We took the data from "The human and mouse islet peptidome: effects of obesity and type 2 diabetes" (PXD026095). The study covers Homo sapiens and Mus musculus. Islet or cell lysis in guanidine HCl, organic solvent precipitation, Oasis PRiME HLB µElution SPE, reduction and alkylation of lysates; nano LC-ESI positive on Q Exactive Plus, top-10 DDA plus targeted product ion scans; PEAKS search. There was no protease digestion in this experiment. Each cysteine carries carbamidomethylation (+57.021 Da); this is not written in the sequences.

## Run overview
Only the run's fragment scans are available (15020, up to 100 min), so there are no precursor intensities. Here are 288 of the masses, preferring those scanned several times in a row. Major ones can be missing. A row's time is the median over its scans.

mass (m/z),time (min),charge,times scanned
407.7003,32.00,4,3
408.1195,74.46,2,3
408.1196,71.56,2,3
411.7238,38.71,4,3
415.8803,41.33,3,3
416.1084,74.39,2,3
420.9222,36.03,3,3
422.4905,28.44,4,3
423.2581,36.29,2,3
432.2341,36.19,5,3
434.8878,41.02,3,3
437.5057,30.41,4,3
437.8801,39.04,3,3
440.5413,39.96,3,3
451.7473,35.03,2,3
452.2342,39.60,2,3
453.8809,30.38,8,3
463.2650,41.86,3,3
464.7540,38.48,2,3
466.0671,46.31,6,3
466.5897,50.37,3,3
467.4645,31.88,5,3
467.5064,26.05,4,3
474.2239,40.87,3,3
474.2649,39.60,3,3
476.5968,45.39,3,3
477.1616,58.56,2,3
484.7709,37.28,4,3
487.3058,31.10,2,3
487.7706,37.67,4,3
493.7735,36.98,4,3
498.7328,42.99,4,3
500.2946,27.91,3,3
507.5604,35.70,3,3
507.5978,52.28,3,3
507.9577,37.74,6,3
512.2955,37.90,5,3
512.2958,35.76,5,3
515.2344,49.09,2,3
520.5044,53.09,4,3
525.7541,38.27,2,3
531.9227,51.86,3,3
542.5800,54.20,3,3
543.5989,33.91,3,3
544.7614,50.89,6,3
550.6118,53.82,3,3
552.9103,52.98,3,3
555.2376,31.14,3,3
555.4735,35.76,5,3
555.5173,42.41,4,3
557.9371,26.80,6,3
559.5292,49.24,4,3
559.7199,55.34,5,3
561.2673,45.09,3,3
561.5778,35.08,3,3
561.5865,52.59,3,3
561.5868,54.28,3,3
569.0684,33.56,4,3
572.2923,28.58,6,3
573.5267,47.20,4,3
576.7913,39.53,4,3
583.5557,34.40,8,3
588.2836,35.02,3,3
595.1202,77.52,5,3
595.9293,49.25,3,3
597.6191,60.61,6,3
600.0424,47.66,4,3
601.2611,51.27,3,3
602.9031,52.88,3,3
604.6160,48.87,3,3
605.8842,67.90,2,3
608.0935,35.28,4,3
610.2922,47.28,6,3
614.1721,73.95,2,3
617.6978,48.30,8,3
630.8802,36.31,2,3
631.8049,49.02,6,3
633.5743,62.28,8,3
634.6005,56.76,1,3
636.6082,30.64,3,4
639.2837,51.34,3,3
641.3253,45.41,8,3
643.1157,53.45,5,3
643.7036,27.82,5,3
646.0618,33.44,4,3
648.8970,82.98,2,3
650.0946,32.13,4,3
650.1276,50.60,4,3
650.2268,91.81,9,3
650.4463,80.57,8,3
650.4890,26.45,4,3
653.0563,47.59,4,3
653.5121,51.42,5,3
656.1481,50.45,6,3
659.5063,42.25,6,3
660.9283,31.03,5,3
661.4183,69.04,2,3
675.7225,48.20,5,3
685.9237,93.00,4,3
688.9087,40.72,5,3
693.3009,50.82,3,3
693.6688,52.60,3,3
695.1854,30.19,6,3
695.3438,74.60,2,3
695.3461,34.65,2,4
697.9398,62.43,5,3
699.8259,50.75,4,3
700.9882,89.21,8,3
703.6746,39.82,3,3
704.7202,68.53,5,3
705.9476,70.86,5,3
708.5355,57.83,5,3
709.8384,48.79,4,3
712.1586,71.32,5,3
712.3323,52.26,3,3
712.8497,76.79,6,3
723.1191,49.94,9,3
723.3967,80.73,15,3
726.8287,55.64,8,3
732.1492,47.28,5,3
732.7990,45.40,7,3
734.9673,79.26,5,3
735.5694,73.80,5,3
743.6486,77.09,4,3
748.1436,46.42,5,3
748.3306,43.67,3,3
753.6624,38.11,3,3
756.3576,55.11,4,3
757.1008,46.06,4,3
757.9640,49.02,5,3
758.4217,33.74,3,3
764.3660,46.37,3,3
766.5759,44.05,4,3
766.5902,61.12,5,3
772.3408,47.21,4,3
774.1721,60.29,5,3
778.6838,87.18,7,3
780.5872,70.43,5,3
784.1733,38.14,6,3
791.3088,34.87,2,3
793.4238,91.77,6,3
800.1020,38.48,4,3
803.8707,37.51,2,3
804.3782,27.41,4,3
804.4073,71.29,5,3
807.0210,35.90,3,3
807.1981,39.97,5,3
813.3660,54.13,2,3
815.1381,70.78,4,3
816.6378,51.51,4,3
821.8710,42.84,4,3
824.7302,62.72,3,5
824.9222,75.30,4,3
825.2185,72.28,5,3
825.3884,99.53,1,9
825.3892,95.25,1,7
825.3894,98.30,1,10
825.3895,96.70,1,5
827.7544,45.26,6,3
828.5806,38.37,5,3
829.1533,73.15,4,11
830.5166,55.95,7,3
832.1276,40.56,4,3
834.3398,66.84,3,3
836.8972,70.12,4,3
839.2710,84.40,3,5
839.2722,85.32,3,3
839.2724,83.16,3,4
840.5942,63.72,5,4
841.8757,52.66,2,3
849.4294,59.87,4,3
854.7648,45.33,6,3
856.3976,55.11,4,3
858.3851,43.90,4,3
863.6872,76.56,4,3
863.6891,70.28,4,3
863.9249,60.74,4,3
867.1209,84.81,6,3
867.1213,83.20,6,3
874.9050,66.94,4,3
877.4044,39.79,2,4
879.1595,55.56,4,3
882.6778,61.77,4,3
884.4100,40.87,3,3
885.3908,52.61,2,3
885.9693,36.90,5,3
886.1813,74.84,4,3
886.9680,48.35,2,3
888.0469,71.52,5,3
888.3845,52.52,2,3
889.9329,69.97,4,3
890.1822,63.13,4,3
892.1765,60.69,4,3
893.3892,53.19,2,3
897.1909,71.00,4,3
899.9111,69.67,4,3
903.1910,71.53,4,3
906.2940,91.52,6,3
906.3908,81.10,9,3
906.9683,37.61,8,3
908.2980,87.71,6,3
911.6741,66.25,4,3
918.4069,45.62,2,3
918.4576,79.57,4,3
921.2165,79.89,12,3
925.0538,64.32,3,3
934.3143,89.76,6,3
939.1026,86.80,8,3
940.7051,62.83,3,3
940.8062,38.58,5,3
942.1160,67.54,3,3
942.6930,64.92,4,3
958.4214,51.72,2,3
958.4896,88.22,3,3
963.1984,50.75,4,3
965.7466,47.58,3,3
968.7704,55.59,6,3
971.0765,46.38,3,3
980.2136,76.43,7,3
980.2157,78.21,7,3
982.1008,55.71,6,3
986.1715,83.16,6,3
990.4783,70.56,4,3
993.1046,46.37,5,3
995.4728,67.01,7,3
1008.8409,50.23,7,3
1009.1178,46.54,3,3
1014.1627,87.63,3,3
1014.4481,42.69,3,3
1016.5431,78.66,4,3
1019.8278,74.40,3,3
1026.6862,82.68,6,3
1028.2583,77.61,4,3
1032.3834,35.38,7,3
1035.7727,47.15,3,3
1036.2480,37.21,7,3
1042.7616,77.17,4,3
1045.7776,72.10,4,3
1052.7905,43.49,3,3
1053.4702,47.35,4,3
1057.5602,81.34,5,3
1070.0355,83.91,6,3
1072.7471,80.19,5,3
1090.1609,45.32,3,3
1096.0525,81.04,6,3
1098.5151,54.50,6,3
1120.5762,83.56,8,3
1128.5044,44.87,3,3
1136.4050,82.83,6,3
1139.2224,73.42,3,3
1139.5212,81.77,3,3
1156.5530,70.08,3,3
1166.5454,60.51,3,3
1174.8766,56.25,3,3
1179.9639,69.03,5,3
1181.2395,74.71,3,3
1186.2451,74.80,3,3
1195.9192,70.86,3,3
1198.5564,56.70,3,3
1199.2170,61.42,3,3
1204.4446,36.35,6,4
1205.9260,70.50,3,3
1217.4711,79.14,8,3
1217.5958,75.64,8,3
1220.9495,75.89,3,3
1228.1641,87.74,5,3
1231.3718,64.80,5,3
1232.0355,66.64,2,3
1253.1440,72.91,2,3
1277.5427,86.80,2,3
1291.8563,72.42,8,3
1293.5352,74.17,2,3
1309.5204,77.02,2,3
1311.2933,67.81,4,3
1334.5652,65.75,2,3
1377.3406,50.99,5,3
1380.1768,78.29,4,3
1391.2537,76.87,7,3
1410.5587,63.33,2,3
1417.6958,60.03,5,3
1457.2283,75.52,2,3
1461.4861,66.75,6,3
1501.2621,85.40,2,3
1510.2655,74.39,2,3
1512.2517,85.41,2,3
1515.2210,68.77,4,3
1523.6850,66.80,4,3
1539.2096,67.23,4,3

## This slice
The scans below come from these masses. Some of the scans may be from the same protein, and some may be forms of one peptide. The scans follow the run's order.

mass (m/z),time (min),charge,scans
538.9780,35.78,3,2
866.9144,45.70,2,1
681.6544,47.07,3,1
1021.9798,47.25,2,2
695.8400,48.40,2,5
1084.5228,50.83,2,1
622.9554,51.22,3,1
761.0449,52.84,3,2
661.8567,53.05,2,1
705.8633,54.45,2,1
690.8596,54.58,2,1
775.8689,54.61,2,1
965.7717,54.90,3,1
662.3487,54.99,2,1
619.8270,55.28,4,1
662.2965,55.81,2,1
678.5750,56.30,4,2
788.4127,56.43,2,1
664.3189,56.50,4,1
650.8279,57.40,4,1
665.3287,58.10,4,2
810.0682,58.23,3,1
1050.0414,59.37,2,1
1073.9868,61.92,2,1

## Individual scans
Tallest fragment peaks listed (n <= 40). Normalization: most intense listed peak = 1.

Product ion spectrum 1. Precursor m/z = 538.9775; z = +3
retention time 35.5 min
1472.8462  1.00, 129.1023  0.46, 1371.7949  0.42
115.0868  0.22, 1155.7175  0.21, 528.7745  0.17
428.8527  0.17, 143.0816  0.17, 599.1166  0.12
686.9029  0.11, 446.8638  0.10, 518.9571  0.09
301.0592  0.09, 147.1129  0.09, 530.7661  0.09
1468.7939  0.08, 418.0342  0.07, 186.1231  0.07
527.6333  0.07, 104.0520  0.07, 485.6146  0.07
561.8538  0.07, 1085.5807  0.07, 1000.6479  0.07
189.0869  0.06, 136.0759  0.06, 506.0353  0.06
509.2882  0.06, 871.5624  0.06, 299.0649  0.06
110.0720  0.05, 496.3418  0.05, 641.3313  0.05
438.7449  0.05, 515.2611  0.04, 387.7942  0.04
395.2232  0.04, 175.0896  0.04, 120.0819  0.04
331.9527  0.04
Fragment matches:
147.1129: y1 +K
871.5624: y7
1155.7175: y10 +GVQ
1371.7949: y12 +SE
1472.8462: y13 +T
143.0816: b2 +AA
1468.7939: b14
129.1023: y1-H2O
115.0868: a2
189.0869: internal TS
Leading candidate: AATSEGVQVKRVLEK (probable)

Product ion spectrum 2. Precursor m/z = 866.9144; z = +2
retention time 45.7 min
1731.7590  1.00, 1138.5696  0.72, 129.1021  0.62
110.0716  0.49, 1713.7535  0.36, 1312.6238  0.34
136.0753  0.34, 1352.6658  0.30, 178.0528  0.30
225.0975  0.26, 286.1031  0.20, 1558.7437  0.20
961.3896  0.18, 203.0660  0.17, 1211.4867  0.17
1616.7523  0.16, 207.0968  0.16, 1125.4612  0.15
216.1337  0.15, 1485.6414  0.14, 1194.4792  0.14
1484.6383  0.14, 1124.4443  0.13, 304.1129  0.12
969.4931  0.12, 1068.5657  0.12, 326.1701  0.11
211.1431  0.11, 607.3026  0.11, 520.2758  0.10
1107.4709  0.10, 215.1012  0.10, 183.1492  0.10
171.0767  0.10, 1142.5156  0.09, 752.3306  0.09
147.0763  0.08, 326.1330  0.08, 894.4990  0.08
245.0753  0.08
Fragment matches:
207.0968: y2 +ST
1558.7437: y14
969.4931: b9
1068.5657: b10 +V
1312.6238: b12 +ED
304.1129: y3-H2O
147.0763: a2
Leading candidate: SSPLDNKLNVEDVDST (probable)

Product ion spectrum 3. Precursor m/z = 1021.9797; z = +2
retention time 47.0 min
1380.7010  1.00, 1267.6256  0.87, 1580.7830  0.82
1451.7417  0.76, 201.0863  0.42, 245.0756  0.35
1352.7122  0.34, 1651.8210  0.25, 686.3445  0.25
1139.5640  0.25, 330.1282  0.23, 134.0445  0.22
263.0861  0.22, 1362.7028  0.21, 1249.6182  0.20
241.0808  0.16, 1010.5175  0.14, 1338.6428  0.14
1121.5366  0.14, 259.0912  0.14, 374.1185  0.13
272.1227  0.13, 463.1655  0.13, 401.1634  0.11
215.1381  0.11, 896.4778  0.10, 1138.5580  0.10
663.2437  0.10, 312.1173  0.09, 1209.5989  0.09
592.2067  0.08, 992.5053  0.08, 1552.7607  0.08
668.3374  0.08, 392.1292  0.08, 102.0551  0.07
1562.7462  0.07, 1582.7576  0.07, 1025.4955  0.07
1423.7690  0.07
Fragment matches:
134.0445: y1 +D
263.0861: y2 +E
392.1292: y3 +E
463.1655: y4 +A
592.2067: y5 +E
663.2437: y6 +A
686.3445: b6
896.4778: b8 +PL
1010.5175: b9 +N
1139.5640: b10 +E
1267.6256: b11 +Q
1380.7010: b12 +I
1451.7417: b13 +A
1580.7830: b14 +E
1651.8210: b15 +A
245.0756: y2-H2O
374.1185: y3-H2O
668.3374: b6-H2O
992.5053: b9-H2O
1249.6182: b11-H2O
1362.7028: b12-H2O
102.0551: a1
215.1381: a2
1352.7122: a12
201.0863: internal AE
241.0808: internal EE-H2O
259.0912: internal EE
272.1227: internal AEA
312.1173: internal EAE-H2O
330.1282: internal EAE
401.1634: internal AEAE
Leading candidate: ELSAERPLNEQIAEAEED (secure)

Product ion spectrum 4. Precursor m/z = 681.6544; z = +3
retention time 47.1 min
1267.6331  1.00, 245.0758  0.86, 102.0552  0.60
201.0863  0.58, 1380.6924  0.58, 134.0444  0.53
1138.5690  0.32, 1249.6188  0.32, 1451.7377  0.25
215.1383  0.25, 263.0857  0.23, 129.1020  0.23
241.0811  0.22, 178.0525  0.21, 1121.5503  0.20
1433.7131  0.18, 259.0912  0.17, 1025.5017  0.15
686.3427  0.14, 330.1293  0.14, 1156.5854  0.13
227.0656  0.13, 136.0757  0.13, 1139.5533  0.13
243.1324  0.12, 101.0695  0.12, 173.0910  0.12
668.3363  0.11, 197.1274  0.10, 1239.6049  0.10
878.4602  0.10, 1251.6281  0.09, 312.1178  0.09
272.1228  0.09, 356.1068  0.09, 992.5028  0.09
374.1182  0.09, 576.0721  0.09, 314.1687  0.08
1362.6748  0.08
Same neutral mass as scan 3, in a different charge state and at about the same time. Recurring here: scan 3's b6, b10, b11, b12, b13, y1 and y2.
Fragment matches:
134.0444: y1 +D
263.0857: y2 +E
243.1324: b2 +EL
686.3427: b6
1139.5533: b10
1267.6331: b11 +Q
1380.6924: b12 +I
1451.7377: b13 +A
245.0758: y2-H2O
374.1182: y3-H2O
668.3363: b6-H2O
878.4602: b8-H2O
992.5028: b9-H2O
1121.5503: b10-H2O
1249.6188: b11-H2O
1362.6748: b12-H2O
1433.7131: b13-H2O
102.0552: a1
215.1383: a2
173.0910: internal AE-CO
201.0863: internal AE
241.0811: internal EE-H2O
259.0912: internal EE
272.1228: internal AEA
312.1178: internal EAE-H2O
314.1687: internal IAE
330.1293: internal EAE
101.0695: imm Q
Leading candidate: ELSAERPLNEQIAEAEED (probable)

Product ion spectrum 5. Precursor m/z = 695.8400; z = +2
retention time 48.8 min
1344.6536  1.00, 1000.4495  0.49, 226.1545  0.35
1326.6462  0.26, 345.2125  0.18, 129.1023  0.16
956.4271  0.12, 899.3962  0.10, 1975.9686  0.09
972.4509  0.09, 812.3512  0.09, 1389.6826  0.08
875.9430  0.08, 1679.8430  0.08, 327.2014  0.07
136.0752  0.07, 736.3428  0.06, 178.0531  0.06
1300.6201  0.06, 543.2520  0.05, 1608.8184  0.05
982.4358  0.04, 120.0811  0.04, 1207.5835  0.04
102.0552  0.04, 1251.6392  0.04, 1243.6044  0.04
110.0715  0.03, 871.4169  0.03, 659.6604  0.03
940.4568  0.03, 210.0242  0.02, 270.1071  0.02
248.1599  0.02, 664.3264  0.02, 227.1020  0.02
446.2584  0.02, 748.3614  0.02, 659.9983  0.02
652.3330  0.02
Fragment matches: nothing assigned
Leading candidate: no confident match

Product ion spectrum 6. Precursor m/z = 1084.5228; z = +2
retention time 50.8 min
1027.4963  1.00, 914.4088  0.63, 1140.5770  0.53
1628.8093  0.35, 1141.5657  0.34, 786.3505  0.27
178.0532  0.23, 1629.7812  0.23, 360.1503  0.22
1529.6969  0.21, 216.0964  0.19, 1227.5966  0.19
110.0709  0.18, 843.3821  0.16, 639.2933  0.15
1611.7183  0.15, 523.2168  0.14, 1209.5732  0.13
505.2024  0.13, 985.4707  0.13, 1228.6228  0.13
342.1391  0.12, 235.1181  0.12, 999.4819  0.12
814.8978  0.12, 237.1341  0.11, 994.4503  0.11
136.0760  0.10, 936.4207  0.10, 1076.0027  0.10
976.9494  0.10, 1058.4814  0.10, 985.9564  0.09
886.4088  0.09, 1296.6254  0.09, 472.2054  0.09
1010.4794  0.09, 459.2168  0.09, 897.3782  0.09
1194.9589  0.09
Fragment matches:
1141.5657: y11
237.1341: b2 +VH
639.2933: b6
786.3505: b7 +F
843.3821: b8 +G
914.4088: b9 +A
1027.4963: b10 +I
1140.5770: b11 +L
1227.5966: b12 +S
1628.8093: b16
814.8978: b16++
523.2168: y5-NH3
897.3782: b9-NH3
1010.4794: b10-NH3
1296.6254: b13-H2O
985.4707: b20-H2O++
985.9564: b20-NH3++
886.4088: a9
1076.0027: prec-NH3++
216.0964: internal TN
360.1503: internal GSNT
110.0709: imm H
136.0760: imm Y
Leading candidate: VHSSNNFGAILSSTNVGSNTY-[Amidated] (probable)

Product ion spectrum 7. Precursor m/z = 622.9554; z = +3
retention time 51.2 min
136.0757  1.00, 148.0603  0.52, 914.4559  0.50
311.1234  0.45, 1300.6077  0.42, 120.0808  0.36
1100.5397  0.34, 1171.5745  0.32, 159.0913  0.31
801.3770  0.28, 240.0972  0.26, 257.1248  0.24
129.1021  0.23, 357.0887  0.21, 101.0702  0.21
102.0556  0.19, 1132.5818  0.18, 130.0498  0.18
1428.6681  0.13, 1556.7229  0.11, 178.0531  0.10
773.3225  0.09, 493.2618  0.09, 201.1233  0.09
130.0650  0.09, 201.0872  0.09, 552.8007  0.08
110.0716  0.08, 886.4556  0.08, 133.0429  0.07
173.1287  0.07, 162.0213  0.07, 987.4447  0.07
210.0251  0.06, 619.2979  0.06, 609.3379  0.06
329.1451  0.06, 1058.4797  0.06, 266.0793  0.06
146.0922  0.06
Fragment matches:
148.0603: y1 +E
311.1234: y2 +Y
201.1233: b2 +LS
801.3770: b7
914.4559: b8 +I
1100.5397: b9 +W
1171.5745: b10 +A
1300.6077: b11 +E
1428.6681: b12 +Q
1556.7229: b13 +Q
130.0498: y1-H2O
173.1287: a2
886.4556: a8
201.0872: internal AE
257.1248: internal QQ
329.1451: internal AEQ
101.0702: imm Q
102.0556: imm E
136.0757: imm Y
159.0913: imm W
Leading candidate: LSDDDRVIWAEQQYE (secure)

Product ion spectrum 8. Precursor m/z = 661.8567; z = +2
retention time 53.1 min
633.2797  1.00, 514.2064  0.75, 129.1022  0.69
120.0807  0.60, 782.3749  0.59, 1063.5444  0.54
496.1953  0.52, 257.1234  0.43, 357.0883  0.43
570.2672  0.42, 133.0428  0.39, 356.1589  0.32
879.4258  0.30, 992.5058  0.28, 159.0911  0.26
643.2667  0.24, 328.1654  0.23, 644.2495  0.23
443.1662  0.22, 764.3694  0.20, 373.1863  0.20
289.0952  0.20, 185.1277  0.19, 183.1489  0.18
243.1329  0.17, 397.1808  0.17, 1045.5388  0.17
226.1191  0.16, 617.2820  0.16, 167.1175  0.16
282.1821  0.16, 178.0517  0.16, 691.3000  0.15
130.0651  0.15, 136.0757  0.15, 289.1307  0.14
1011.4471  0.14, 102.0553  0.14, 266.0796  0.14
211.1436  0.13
Fragment matches:
397.1808: b6
782.3749: b10
879.4258: b11 +P
992.5058: b12 +L
1063.5444: b13 +A
764.3694: b10-H2O
1045.5388: b13-H2O
102.0553: imm E
Leading candidate: GGGPGAGSLQPLALE-[Amidated] (probable)

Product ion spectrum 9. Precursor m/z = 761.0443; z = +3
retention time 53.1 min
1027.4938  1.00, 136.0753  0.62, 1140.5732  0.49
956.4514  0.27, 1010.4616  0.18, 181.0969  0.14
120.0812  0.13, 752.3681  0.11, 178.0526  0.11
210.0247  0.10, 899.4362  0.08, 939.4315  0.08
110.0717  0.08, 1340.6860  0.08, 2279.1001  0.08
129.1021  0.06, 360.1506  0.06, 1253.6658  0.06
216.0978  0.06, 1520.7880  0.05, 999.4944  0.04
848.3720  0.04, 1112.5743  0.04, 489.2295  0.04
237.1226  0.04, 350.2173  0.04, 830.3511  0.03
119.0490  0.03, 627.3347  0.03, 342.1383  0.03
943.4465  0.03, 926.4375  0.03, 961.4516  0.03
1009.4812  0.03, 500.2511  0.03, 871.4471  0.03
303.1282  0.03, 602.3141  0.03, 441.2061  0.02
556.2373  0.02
Compared with scan 6, the neutral mass is about 113.08 Da heavier. Shifted by that mass: that scan's b2 to 350.2173 (b3 here), b6 to 752.3681 (b7 here), b7 to 899.4362 (b8 here), b8 to 956.4514 (b9 here), b9 to 1027.4938 (b10 here).
Fragment matches:
181.0969: y1 +Y-[Amidated]
350.2173: b3 +LVH
752.3681: b7
899.4362: b8 +F
956.4514: b9 +G
1027.4938: b10 +A
1140.5732: b11 +I
1253.6658: b12 +L
627.3347: b12++
1340.6860: b13 +S
871.4471: b17++
939.4315: b9-NH3
1009.4812: b10-H2O
1010.4616: b10-NH3
999.4944: a10
216.0978: internal TN
303.1282: internal STN
360.1506: internal GSNT
110.0717: imm H
120.0812: imm F
136.0753: imm Y
Leading candidate: LVHSSNNFGAILSSTNVGSNTY-[Amidated] (probable)

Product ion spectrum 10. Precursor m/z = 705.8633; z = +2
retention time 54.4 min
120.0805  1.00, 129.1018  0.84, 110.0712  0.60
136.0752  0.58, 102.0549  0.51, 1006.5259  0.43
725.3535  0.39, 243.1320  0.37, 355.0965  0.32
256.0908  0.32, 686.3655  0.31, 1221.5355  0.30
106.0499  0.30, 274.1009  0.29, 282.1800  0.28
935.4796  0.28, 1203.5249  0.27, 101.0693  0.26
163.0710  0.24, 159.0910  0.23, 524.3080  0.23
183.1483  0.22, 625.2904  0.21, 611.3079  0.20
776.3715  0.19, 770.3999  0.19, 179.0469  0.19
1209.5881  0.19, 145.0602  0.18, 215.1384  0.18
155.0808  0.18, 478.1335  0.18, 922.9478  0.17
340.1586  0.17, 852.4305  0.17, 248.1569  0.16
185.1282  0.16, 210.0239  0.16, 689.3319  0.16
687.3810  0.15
Fragment matches:
106.0499: y1 +S
163.0710: y2 +G
686.3655: y7
340.1586: b5
725.3535: b9
935.4796: b11 +PL
1006.5259: b12 +A
145.0602: y2-H2O
274.1009: y3-H2O
282.1800: internal PLA
524.3080: internal PLALE
101.0693: imm Q
102.0549: imm E
Leading candidate: GGPGAGSLQPLALEGS (probable)

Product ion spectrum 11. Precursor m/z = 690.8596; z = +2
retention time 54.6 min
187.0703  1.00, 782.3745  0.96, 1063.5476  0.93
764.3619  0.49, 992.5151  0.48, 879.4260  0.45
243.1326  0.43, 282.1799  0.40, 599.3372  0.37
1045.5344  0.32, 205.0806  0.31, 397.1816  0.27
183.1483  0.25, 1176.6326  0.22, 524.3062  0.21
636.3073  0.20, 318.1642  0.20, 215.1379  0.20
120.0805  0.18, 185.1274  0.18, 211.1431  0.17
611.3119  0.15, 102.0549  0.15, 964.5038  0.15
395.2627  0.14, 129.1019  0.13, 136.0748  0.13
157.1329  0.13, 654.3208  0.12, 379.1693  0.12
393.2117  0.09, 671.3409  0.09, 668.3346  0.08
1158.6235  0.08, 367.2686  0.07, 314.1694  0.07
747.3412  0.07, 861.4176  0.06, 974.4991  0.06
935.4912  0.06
Relative to scan 8, the neutral mass is about 58.01 Da heavier. The peaks in common include that scan's b6, b10, b11, b12 and b13.
Fragment matches:
205.0806: y2 +EG
318.1642: y3 +L
599.3372: y6 +PLA
397.1816: b6
654.3208: b9 +GSL
782.3745: b10 +Q
879.4260: b11 +P
992.5151: b12 +L
1063.5476: b13 +A
1176.6326: b14 +L
187.0703: y2-H2O
379.1693: b6-H2O
636.3073: b9-H2O
764.3619: b10-H2O
861.4176: b11-H2O
974.4991: b12-H2O
1045.5344: b13-H2O
1158.6235: b14-H2O
157.1329: internal LA-CO
183.1483: internal PL-CO
185.1274: internal LA
211.1431: internal PL
215.1379: internal LE-CO
243.1326: internal LE
282.1799: internal PLA
314.1694: internal ALE
395.2627: internal PLAL
524.3062: internal PLALE
102.0549: imm E
Leading candidate: GGGPGAGSLQPLALEG (probable)

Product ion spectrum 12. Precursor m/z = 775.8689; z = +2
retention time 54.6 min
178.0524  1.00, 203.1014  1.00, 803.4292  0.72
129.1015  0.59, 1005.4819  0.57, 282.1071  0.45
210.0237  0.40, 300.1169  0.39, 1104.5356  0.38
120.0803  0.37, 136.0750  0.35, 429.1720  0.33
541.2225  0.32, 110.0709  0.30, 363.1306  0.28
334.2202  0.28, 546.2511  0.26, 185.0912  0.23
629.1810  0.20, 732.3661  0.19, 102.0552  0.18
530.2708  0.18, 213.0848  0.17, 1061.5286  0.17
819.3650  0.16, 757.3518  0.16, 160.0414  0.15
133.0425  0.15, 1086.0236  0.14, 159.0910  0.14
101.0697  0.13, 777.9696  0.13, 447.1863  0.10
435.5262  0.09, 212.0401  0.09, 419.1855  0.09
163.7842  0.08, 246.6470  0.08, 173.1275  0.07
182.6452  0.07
Fragment matches:
203.1014: y2 +PS
363.1306: y3 +C
732.3661: y7
1005.4819: y9 +CL
213.0848: b2 +DP
300.1169: b3 +S
447.1863: b4 +F
546.2511: b5 +V
819.3650: b7 +CL
282.1071: b3-H2O
429.1720: b4-H2O
185.0912: a2
120.0803: imm F
133.0425: imm C(cam)
Leading candidate: DPSFVCLKIGACPS (secure)

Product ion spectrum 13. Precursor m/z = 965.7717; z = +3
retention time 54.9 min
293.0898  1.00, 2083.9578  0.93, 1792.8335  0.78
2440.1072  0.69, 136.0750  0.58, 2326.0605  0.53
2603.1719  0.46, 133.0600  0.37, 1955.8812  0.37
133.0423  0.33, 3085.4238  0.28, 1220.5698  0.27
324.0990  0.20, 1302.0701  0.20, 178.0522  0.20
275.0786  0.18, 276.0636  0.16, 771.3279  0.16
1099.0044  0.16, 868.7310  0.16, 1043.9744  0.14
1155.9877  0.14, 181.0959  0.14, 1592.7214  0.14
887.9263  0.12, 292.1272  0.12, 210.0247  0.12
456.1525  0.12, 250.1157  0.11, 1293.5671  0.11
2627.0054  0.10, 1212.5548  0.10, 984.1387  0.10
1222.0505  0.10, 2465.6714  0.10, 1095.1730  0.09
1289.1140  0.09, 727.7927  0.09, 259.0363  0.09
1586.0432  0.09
Fragment matches:
133.0600: y1 +N
293.0898: y2 +C
456.1525: y3 +Y
1592.7214: b13
1792.8335: b15 +SL
1955.8812: b16 +Y
2083.9578: b17 +Q
1099.0044: b18++ +L
2326.0605: b19 +E
2440.1072: b20 +N
1220.5698: b20++
2603.1719: b21 +Y
1302.0701: b21++
275.0786: y2-H2O
276.0636: y2-NH3
887.9263: b15-H2O++
1293.5671: b21-NH3++
292.1272: internal YQ
324.0990: internal YC
133.0423: imm C(cam)
136.0750: imm Y
Leading candidate: KRGIVEQCCTSICSLYQLENYCN (probable)

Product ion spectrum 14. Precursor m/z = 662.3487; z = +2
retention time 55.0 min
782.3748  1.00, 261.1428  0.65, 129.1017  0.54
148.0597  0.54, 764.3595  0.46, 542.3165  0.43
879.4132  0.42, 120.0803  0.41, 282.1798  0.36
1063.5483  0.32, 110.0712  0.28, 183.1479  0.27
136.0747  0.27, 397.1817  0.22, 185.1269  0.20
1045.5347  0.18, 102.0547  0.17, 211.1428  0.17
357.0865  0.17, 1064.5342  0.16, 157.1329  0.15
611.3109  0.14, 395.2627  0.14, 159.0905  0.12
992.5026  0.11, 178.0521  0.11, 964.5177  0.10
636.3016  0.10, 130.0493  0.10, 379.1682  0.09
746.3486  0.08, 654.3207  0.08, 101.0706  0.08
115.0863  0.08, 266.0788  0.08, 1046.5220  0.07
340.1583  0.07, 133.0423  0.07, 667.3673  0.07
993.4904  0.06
Against scan 8, this peptide measures about 0.98 Da heavier. Shared peaks include scan 8's b6, b10, b12 and b13.
Fragment matches:
148.0597: y1 +E
261.1428: y2 +L
542.3165: y5 +PLA
397.1817: b6
654.3207: b9 +GSL
782.3748: b10 +Q
992.5026: b12 +PL
1063.5483: b13 +A
130.0493: y1-H2O
379.1682: b6-H2O
636.3016: b9-H2O
764.3595: b10-H2O
1045.5347: b13-H2O
1046.5220: b13-NH3
964.5177: a12
157.1329: internal LA-CO
183.1479: internal PL-CO
185.1269: internal LA
211.1428: internal PL
282.1798: internal PLA
395.2627: internal PLAL
101.0706: imm Q
102.0547: imm E
Leading candidate: GGGPGAGSLQPLALE (probable)

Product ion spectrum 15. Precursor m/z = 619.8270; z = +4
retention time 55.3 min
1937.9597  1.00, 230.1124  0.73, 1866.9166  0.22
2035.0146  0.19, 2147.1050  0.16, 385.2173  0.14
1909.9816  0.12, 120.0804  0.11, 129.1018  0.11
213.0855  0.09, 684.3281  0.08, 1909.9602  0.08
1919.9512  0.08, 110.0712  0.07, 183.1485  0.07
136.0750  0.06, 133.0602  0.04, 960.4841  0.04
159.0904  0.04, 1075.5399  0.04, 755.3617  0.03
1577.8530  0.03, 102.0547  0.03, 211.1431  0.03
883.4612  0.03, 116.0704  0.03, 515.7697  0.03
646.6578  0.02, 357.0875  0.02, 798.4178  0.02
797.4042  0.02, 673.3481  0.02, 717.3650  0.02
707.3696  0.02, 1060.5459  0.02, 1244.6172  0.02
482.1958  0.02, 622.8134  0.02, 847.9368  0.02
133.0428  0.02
Fragment matches:
133.0602: y1 +N
230.1124: y2 +P
797.4042: y15++
385.2173: b3 +RLD
684.3281: b6 +PSD
755.3617: b7 +A
883.4612: b8 +K
515.7697: b9++ +F
1244.6172: b11 +VD
622.8134: b11++
847.9368: b15++
1866.9166: b17 +DG
1937.9597: b18 +A
646.6578: b18+++
2035.0146: b19 +P
213.0855: y2-NH3
1919.9512: b18-H2O
960.4841: b18-H2O++
1909.9602: a18
183.1485: internal PI-CO
211.1431: internal PI
110.0712: imm H
120.0804: imm F
Leading candidate: RLDPSDAKFVDVIHTDGAPIVPN (secure)

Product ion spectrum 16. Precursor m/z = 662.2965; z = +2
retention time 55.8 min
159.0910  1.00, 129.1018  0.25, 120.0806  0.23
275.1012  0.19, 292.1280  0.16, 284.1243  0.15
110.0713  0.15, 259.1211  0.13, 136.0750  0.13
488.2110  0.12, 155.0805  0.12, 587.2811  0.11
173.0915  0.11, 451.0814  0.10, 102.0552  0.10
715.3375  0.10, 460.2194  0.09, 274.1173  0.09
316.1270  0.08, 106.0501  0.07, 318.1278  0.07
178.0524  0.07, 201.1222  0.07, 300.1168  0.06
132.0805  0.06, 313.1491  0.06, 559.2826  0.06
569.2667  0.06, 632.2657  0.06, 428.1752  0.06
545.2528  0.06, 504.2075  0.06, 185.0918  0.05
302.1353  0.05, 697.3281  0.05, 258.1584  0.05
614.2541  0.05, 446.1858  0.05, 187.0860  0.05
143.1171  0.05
Fragment matches:
106.0501: y1 +S
292.1280: y2 +W
173.0915: b2 +AT
302.1353: b3 +E
488.2110: b4 +W
587.2811: b5 +V
715.3375: b7 +GA
274.1173: y2-H2O
155.0805: b2-H2O
284.1243: b3-H2O
569.2667: b5-H2O
697.3281: b7-H2O
460.2194: a4
559.2826: a5
300.1168: internal TTD-H2O
316.1270: internal EW
318.1278: internal TTD
504.2075: internal TTDW
102.0552: imm E
159.0910: imm W
Leading candidate: ATEWVGATTDWS (secure)

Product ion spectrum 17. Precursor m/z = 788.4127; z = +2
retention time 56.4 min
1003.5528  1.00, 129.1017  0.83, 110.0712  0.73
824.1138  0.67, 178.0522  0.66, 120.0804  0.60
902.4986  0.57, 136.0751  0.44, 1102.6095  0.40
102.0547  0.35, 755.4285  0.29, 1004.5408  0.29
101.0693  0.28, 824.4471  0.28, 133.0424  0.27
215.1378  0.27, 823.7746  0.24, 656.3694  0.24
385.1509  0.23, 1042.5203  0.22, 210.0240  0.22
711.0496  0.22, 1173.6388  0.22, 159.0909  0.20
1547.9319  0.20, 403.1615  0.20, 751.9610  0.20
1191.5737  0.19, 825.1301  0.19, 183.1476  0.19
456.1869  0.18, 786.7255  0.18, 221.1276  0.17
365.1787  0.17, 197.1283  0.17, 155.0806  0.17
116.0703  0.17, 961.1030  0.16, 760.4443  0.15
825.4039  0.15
Fragment matches:
656.3694: y6
755.4285: y7 +V
902.4986: y8 +F
1003.5528: y9 +T
1102.6095: y10 +V
1173.6388: y11 +A
403.1615: b3 +ELC
1191.5737: b10
385.1509: b3-H2O
456.1869: b4-H2O
102.0547: a1
215.1378: a2
120.0804: imm F
133.0424: imm C(cam)
Leading candidate: ELCAVTFVDRPVIG (secure)

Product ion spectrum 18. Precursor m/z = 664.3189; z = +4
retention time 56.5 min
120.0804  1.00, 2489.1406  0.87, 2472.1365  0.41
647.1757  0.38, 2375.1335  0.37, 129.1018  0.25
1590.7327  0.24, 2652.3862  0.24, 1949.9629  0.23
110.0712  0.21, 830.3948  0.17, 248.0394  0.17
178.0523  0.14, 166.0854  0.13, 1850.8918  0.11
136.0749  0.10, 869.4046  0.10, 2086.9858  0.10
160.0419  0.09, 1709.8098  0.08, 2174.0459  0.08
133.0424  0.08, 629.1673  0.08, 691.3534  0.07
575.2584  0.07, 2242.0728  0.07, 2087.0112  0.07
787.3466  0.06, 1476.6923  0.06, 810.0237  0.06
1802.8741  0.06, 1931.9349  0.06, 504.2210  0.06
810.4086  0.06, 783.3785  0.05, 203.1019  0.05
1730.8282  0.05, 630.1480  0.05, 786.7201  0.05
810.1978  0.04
Fragment matches:
166.0854: y1 +F
504.2210: b4
575.2584: b5 +A
1476.6923: b13
1590.7327: b14 +N
869.4046: b15++ +F
1850.8918: b16 +L
1949.9629: b17 +V
2087.0112: b18 +H
2174.0459: b19 +S
2375.1335: b21 +SN
2489.1406: b22 +N
830.3948: b22+++
1931.9349: b17-H2O
2472.1365: b22-NH3
110.0712: imm H
120.0804: imm F
133.0424: imm C(cam)
Leading candidate: KCNTATCATQRLANFLVHSSNNF (secure)

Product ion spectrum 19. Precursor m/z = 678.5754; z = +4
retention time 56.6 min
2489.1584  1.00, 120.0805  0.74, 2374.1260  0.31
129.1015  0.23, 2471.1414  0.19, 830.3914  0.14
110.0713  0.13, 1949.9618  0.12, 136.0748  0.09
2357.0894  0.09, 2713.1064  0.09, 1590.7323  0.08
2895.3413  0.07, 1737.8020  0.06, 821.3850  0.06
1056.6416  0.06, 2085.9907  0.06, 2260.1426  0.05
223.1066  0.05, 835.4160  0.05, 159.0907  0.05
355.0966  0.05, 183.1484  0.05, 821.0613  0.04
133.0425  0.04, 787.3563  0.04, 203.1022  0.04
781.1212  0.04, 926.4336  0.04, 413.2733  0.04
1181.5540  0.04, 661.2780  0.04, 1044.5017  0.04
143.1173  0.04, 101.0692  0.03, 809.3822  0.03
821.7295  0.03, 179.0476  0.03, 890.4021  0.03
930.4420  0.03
Against scan 18, this peptide measures about 57.03 Da heavier. The peaks in common include that scan's b14, b17, b22 and b22+++. Shifted by that mass: that scan's y1 to 223.1066 (y2 here).
Fragment matches:
223.1066: y2 +FG
1590.7323: b14
1737.8020: b15 +F
1949.9618: b17 +LV
2489.1584: b22
830.3914: b22+++
787.3563: b14-NH3++
2357.0894: b21-H2O
2471.1414: b22-H2O
101.0692: imm Q
110.0713: imm H
120.0805: imm F
133.0425: imm C(cam)
Leading candidate: KCNTATCATQRLANFLVHSSNNFG (uncertain)

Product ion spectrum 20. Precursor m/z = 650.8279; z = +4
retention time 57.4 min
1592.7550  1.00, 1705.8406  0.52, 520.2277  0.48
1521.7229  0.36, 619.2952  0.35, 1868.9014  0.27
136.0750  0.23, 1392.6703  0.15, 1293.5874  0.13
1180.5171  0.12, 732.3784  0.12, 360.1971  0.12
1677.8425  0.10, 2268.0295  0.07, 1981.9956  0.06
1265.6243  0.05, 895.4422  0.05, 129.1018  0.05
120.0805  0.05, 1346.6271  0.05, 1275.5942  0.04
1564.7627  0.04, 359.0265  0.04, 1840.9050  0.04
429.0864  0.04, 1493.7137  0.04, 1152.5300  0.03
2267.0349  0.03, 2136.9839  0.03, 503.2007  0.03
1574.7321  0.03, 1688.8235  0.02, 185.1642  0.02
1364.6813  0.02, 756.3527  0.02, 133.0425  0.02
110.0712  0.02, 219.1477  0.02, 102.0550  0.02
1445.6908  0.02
Fragment matches:
360.1971: y3 +GER-[Amidated]
520.2277: y4 +C
619.2952: y5 +V
732.3784: y6 +L
895.4422: y7 +Y
1180.5171: b10
1392.6703: b12 +LV
1521.7229: b13 +E
1592.7550: b14 +A
1705.8406: b15 +L
1868.9014: b16 +Y
1981.9956: b17 +L
503.2007: y4-NH3
1275.5942: b11-H2O
1574.7321: b14-H2O
1688.8235: b15-NH3
219.1477: a2
1152.5300: a10
1364.6813: a12
1564.7627: a14
1677.8425: a15
1840.9050: a16
102.0550: imm E
110.0712: imm H
120.0805: imm F
133.0425: imm C(cam)
136.0750: imm Y
Leading candidate: FVNQHLCGSHLVEALYLVCGER-[Amidated] (probable)

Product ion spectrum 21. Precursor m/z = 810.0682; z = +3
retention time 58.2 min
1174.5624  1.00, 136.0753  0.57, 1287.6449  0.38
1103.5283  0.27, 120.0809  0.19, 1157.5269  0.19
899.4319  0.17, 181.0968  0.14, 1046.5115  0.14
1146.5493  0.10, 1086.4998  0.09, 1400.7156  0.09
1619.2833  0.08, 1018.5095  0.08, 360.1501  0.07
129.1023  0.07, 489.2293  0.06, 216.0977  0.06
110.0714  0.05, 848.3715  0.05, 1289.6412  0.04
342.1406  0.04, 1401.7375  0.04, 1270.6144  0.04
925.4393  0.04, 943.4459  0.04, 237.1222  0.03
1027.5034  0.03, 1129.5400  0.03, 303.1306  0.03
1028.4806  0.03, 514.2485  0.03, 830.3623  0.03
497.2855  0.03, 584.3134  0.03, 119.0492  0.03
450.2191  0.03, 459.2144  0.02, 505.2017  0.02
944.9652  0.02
Against scan 9, the neutral mass is about 147.07 Da heavier. The peaks in common include scan 9's y1. Moved by the same mass: scan 9's b3 to 497.2855 (b4 here), b7 to 899.4319 (b8 here), b8 to 1046.5115 (b9 here), b9 to 1103.5283 (b10 here), b10 to 1174.5624 (b11 here).
Fragment matches:
181.0968: y1 +Y-[Amidated]
1028.4806: y10
497.2855: b4
584.3134: b5 +S
899.4319: b8 +SNN
450.2191: b8++
1046.5115: b9 +F
1103.5283: b10 +G
1174.5624: b11 +A
1287.6449: b12 +I
1400.7156: b13 +L
944.9652: b18++
1086.4998: b10-NH3
1157.5269: b11-NH3
1270.6144: b12-NH3
1018.5095: a9
216.0977: internal TN
303.1306: internal STN
360.1501: internal GSNT
110.0714: imm H
120.0809: imm F
136.0753: imm Y
Leading candidate: FLVHSSNNFGAILSSTNVGSNTY-[Amidated] (probable)

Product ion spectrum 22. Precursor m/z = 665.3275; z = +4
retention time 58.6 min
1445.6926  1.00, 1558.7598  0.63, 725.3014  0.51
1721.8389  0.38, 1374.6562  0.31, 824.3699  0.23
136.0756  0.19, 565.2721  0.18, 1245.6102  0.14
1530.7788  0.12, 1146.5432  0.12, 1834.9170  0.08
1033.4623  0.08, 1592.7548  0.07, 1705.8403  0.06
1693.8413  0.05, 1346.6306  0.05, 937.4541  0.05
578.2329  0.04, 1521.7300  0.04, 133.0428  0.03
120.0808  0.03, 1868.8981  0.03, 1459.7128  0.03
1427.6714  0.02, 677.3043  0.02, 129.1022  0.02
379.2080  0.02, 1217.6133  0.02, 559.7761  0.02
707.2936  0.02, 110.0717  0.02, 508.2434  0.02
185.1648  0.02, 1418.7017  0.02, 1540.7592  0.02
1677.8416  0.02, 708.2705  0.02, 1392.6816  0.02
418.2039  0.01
Fragment matches:
379.2080: y3 +RGF
565.2721: y5 +GE
725.3014: y6 +C
824.3699: y7 +V
937.4541: y8 +L
1033.4623: b9
1146.5432: b10 +L
1245.6102: b11 +V
1374.6562: b12 +E
1445.6926: b13 +A
1721.8389: b15 +LY
1834.9170: b16 +L
707.2936: y6-H2O
708.2705: y6-NH3
1427.6714: b13-H2O
1540.7592: b14-H2O
1217.6133: a11
1693.8413: a15
110.0717: imm H
120.0808: imm F
133.0428: imm C(cam)
136.0756: imm Y
Leading candidate: VNQHLCGSHLVEALYLVCGERGF (secure)

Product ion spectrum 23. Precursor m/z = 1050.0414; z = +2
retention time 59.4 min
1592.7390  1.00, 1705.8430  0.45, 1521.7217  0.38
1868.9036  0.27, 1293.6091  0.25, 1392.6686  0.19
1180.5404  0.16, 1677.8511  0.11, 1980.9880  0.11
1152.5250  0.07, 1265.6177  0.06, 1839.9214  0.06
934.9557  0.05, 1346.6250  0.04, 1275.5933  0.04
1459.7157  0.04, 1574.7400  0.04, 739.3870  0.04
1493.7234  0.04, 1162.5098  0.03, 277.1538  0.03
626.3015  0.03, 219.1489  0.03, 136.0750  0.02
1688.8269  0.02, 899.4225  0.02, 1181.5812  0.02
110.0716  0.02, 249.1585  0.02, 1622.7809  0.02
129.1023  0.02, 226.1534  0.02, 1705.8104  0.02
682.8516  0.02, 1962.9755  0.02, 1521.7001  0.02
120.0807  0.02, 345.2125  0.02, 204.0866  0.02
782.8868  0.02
Relative to scan 20, this peptide measures about 501.21 Da lighter. The peaks in common include that scan's b12, b13, b15 and b16.
Fragment matches:
626.3015: b5
739.3870: b6 +L
899.4225: b7 +C
1293.6091: b11
1392.6686: b12 +V
1521.7217: b13 +E
1705.8430: b15 +AL
1868.9036: b16 +Y
934.9557: b16++
1162.5098: b10-H2O
1275.5933: b11-H2O
1574.7400: b14-H2O
1688.8269: b15-NH3
219.1489: a2
1265.6177: a11
1493.7234: a13
1677.8511: a15
249.1585: internal LY-CO
277.1538: internal LY
110.0716: imm H
120.0807: imm F
136.0750: imm Y
Leading candidate: FVNQHLCGSHLVEALYLV (secure)

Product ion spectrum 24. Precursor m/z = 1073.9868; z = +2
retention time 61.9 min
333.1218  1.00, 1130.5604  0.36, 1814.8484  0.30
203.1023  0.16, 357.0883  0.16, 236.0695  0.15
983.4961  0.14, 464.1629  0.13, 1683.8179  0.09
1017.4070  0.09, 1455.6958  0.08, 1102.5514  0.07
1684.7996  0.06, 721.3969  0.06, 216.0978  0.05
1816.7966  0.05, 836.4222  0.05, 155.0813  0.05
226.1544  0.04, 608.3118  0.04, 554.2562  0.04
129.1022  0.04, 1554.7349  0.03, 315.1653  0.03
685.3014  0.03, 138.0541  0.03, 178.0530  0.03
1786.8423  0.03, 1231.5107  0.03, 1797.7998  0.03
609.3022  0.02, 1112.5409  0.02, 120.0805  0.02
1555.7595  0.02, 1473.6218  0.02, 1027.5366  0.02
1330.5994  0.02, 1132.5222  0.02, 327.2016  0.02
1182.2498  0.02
Fragment matches:
236.0695: y2 +GC
333.1218: y3 +P
464.1629: y4 +M
1017.4070: y10
216.0978: b2 +SQ
315.1653: b3 +V
608.3118: b6 +VGH
721.3969: b7 +L
836.4222: b8 +D
983.4961: b9 +F
1130.5604: b10 +F
1455.6958: b14
1683.8179: b16 +VE
1814.8484: b17 +M
1112.5409: b10-H2O
1786.8423: a17
155.0813: internal PG
327.2016: internal QVV
554.2562: internal PNGGVE
120.0805: imm F
Leading candidate: SQVVGHLDFFPNGGVEMPGC (secure)

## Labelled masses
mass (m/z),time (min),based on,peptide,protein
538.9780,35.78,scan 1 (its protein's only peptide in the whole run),AATSEGVQVKRVLEK,MECP2 (rests on one peptide)
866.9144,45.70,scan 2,SSPLDNKLNVEDVDST,SCG3
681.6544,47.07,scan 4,ELSAERPLNEQIAEAEED,SCG3
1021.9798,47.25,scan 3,ELSAERPLNEQIAEAEED,SCG3
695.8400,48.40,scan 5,unlabelled,-
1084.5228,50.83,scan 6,VHSSNNFGAILSSTNVGSNTY-[Amidated],IAPP
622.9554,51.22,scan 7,LSDDDRVIWAEQQYE,PCSK1
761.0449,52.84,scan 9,LVHSSNNFGAILSSTNVGSNTY-[Amidated],IAPP
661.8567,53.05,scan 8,GGGPGAGSLQPLALE-[Amidated],INS
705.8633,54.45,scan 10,GGPGAGSLQPLALEGS,INS
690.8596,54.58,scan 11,GGGPGAGSLQPLALEG,INS
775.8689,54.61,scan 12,DPSFVCLKIGACPS,PSAP
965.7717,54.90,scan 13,KRGIVEQCCTSICSLYQLENYCN,INS
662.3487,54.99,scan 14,GGGPGAGSLQPLALE,INS
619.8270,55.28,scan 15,RLDPSDAKFVDVIHTDGAPIVPN,PNLIP
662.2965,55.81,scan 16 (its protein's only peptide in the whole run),ATEWVGATTDWS,RPSA2 (or a close relative) (rests on one peptide)
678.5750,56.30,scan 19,KCNTATCATQRLANFLVHSSNNFG (uncertain),"IAPP, if the peptide is right"
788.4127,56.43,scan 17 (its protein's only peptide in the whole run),ELCAVTFVDRPVIG,GLB1 (rests on one peptide)
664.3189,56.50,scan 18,KCNTATCATQRLANFLVHSSNNF,IAPP
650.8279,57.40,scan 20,FVNQHLCGSHLVEALYLVCGER-[Amidated],INS (or a close relative)
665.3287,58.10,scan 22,VNQHLCGSHLVEALYLVCGERGF,INS (or a close relative)
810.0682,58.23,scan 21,FLVHSSNNFGAILSSTNVGSNTY-[Amidated],IAPP
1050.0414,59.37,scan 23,FVNQHLCGSHLVEALYLV,INS (or a close relative)
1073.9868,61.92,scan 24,SQVVGHLDFFPNGGVEMPGC,PNLIP

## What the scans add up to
- Scans 2, 3 and 4: 2 peptides of Secretogranin-3 (SCG3, Q8WXD2, Homo sapiens). These scans cover residues 35-52 and 96-111 of its 468 residues.
- Scans 6, 9, 18 and 21: 4 peptides of Islet amyloid polypeptide (IAPP, P10997, Homo sapiens). These scans cover residues 34-70 of its 89 residues. Scan 19 may belong here too.
- Scans 8, 10, 11, 13, 14, 20, 22 and 23: 7 peptides of Insulin (INS, P01308, Homo sapiens). These scans cover residues 25-48, 69-85 and 88-110 of its 110 residues. 3 of the peptides could also come from a close relative.
- Scans 15 and 24: 2 peptides of Pancreatic triacylglycerol lipase (PNLIP, P16233, Homo sapiens). These scans cover residues 207-229 and 235-254 of its 465 residues.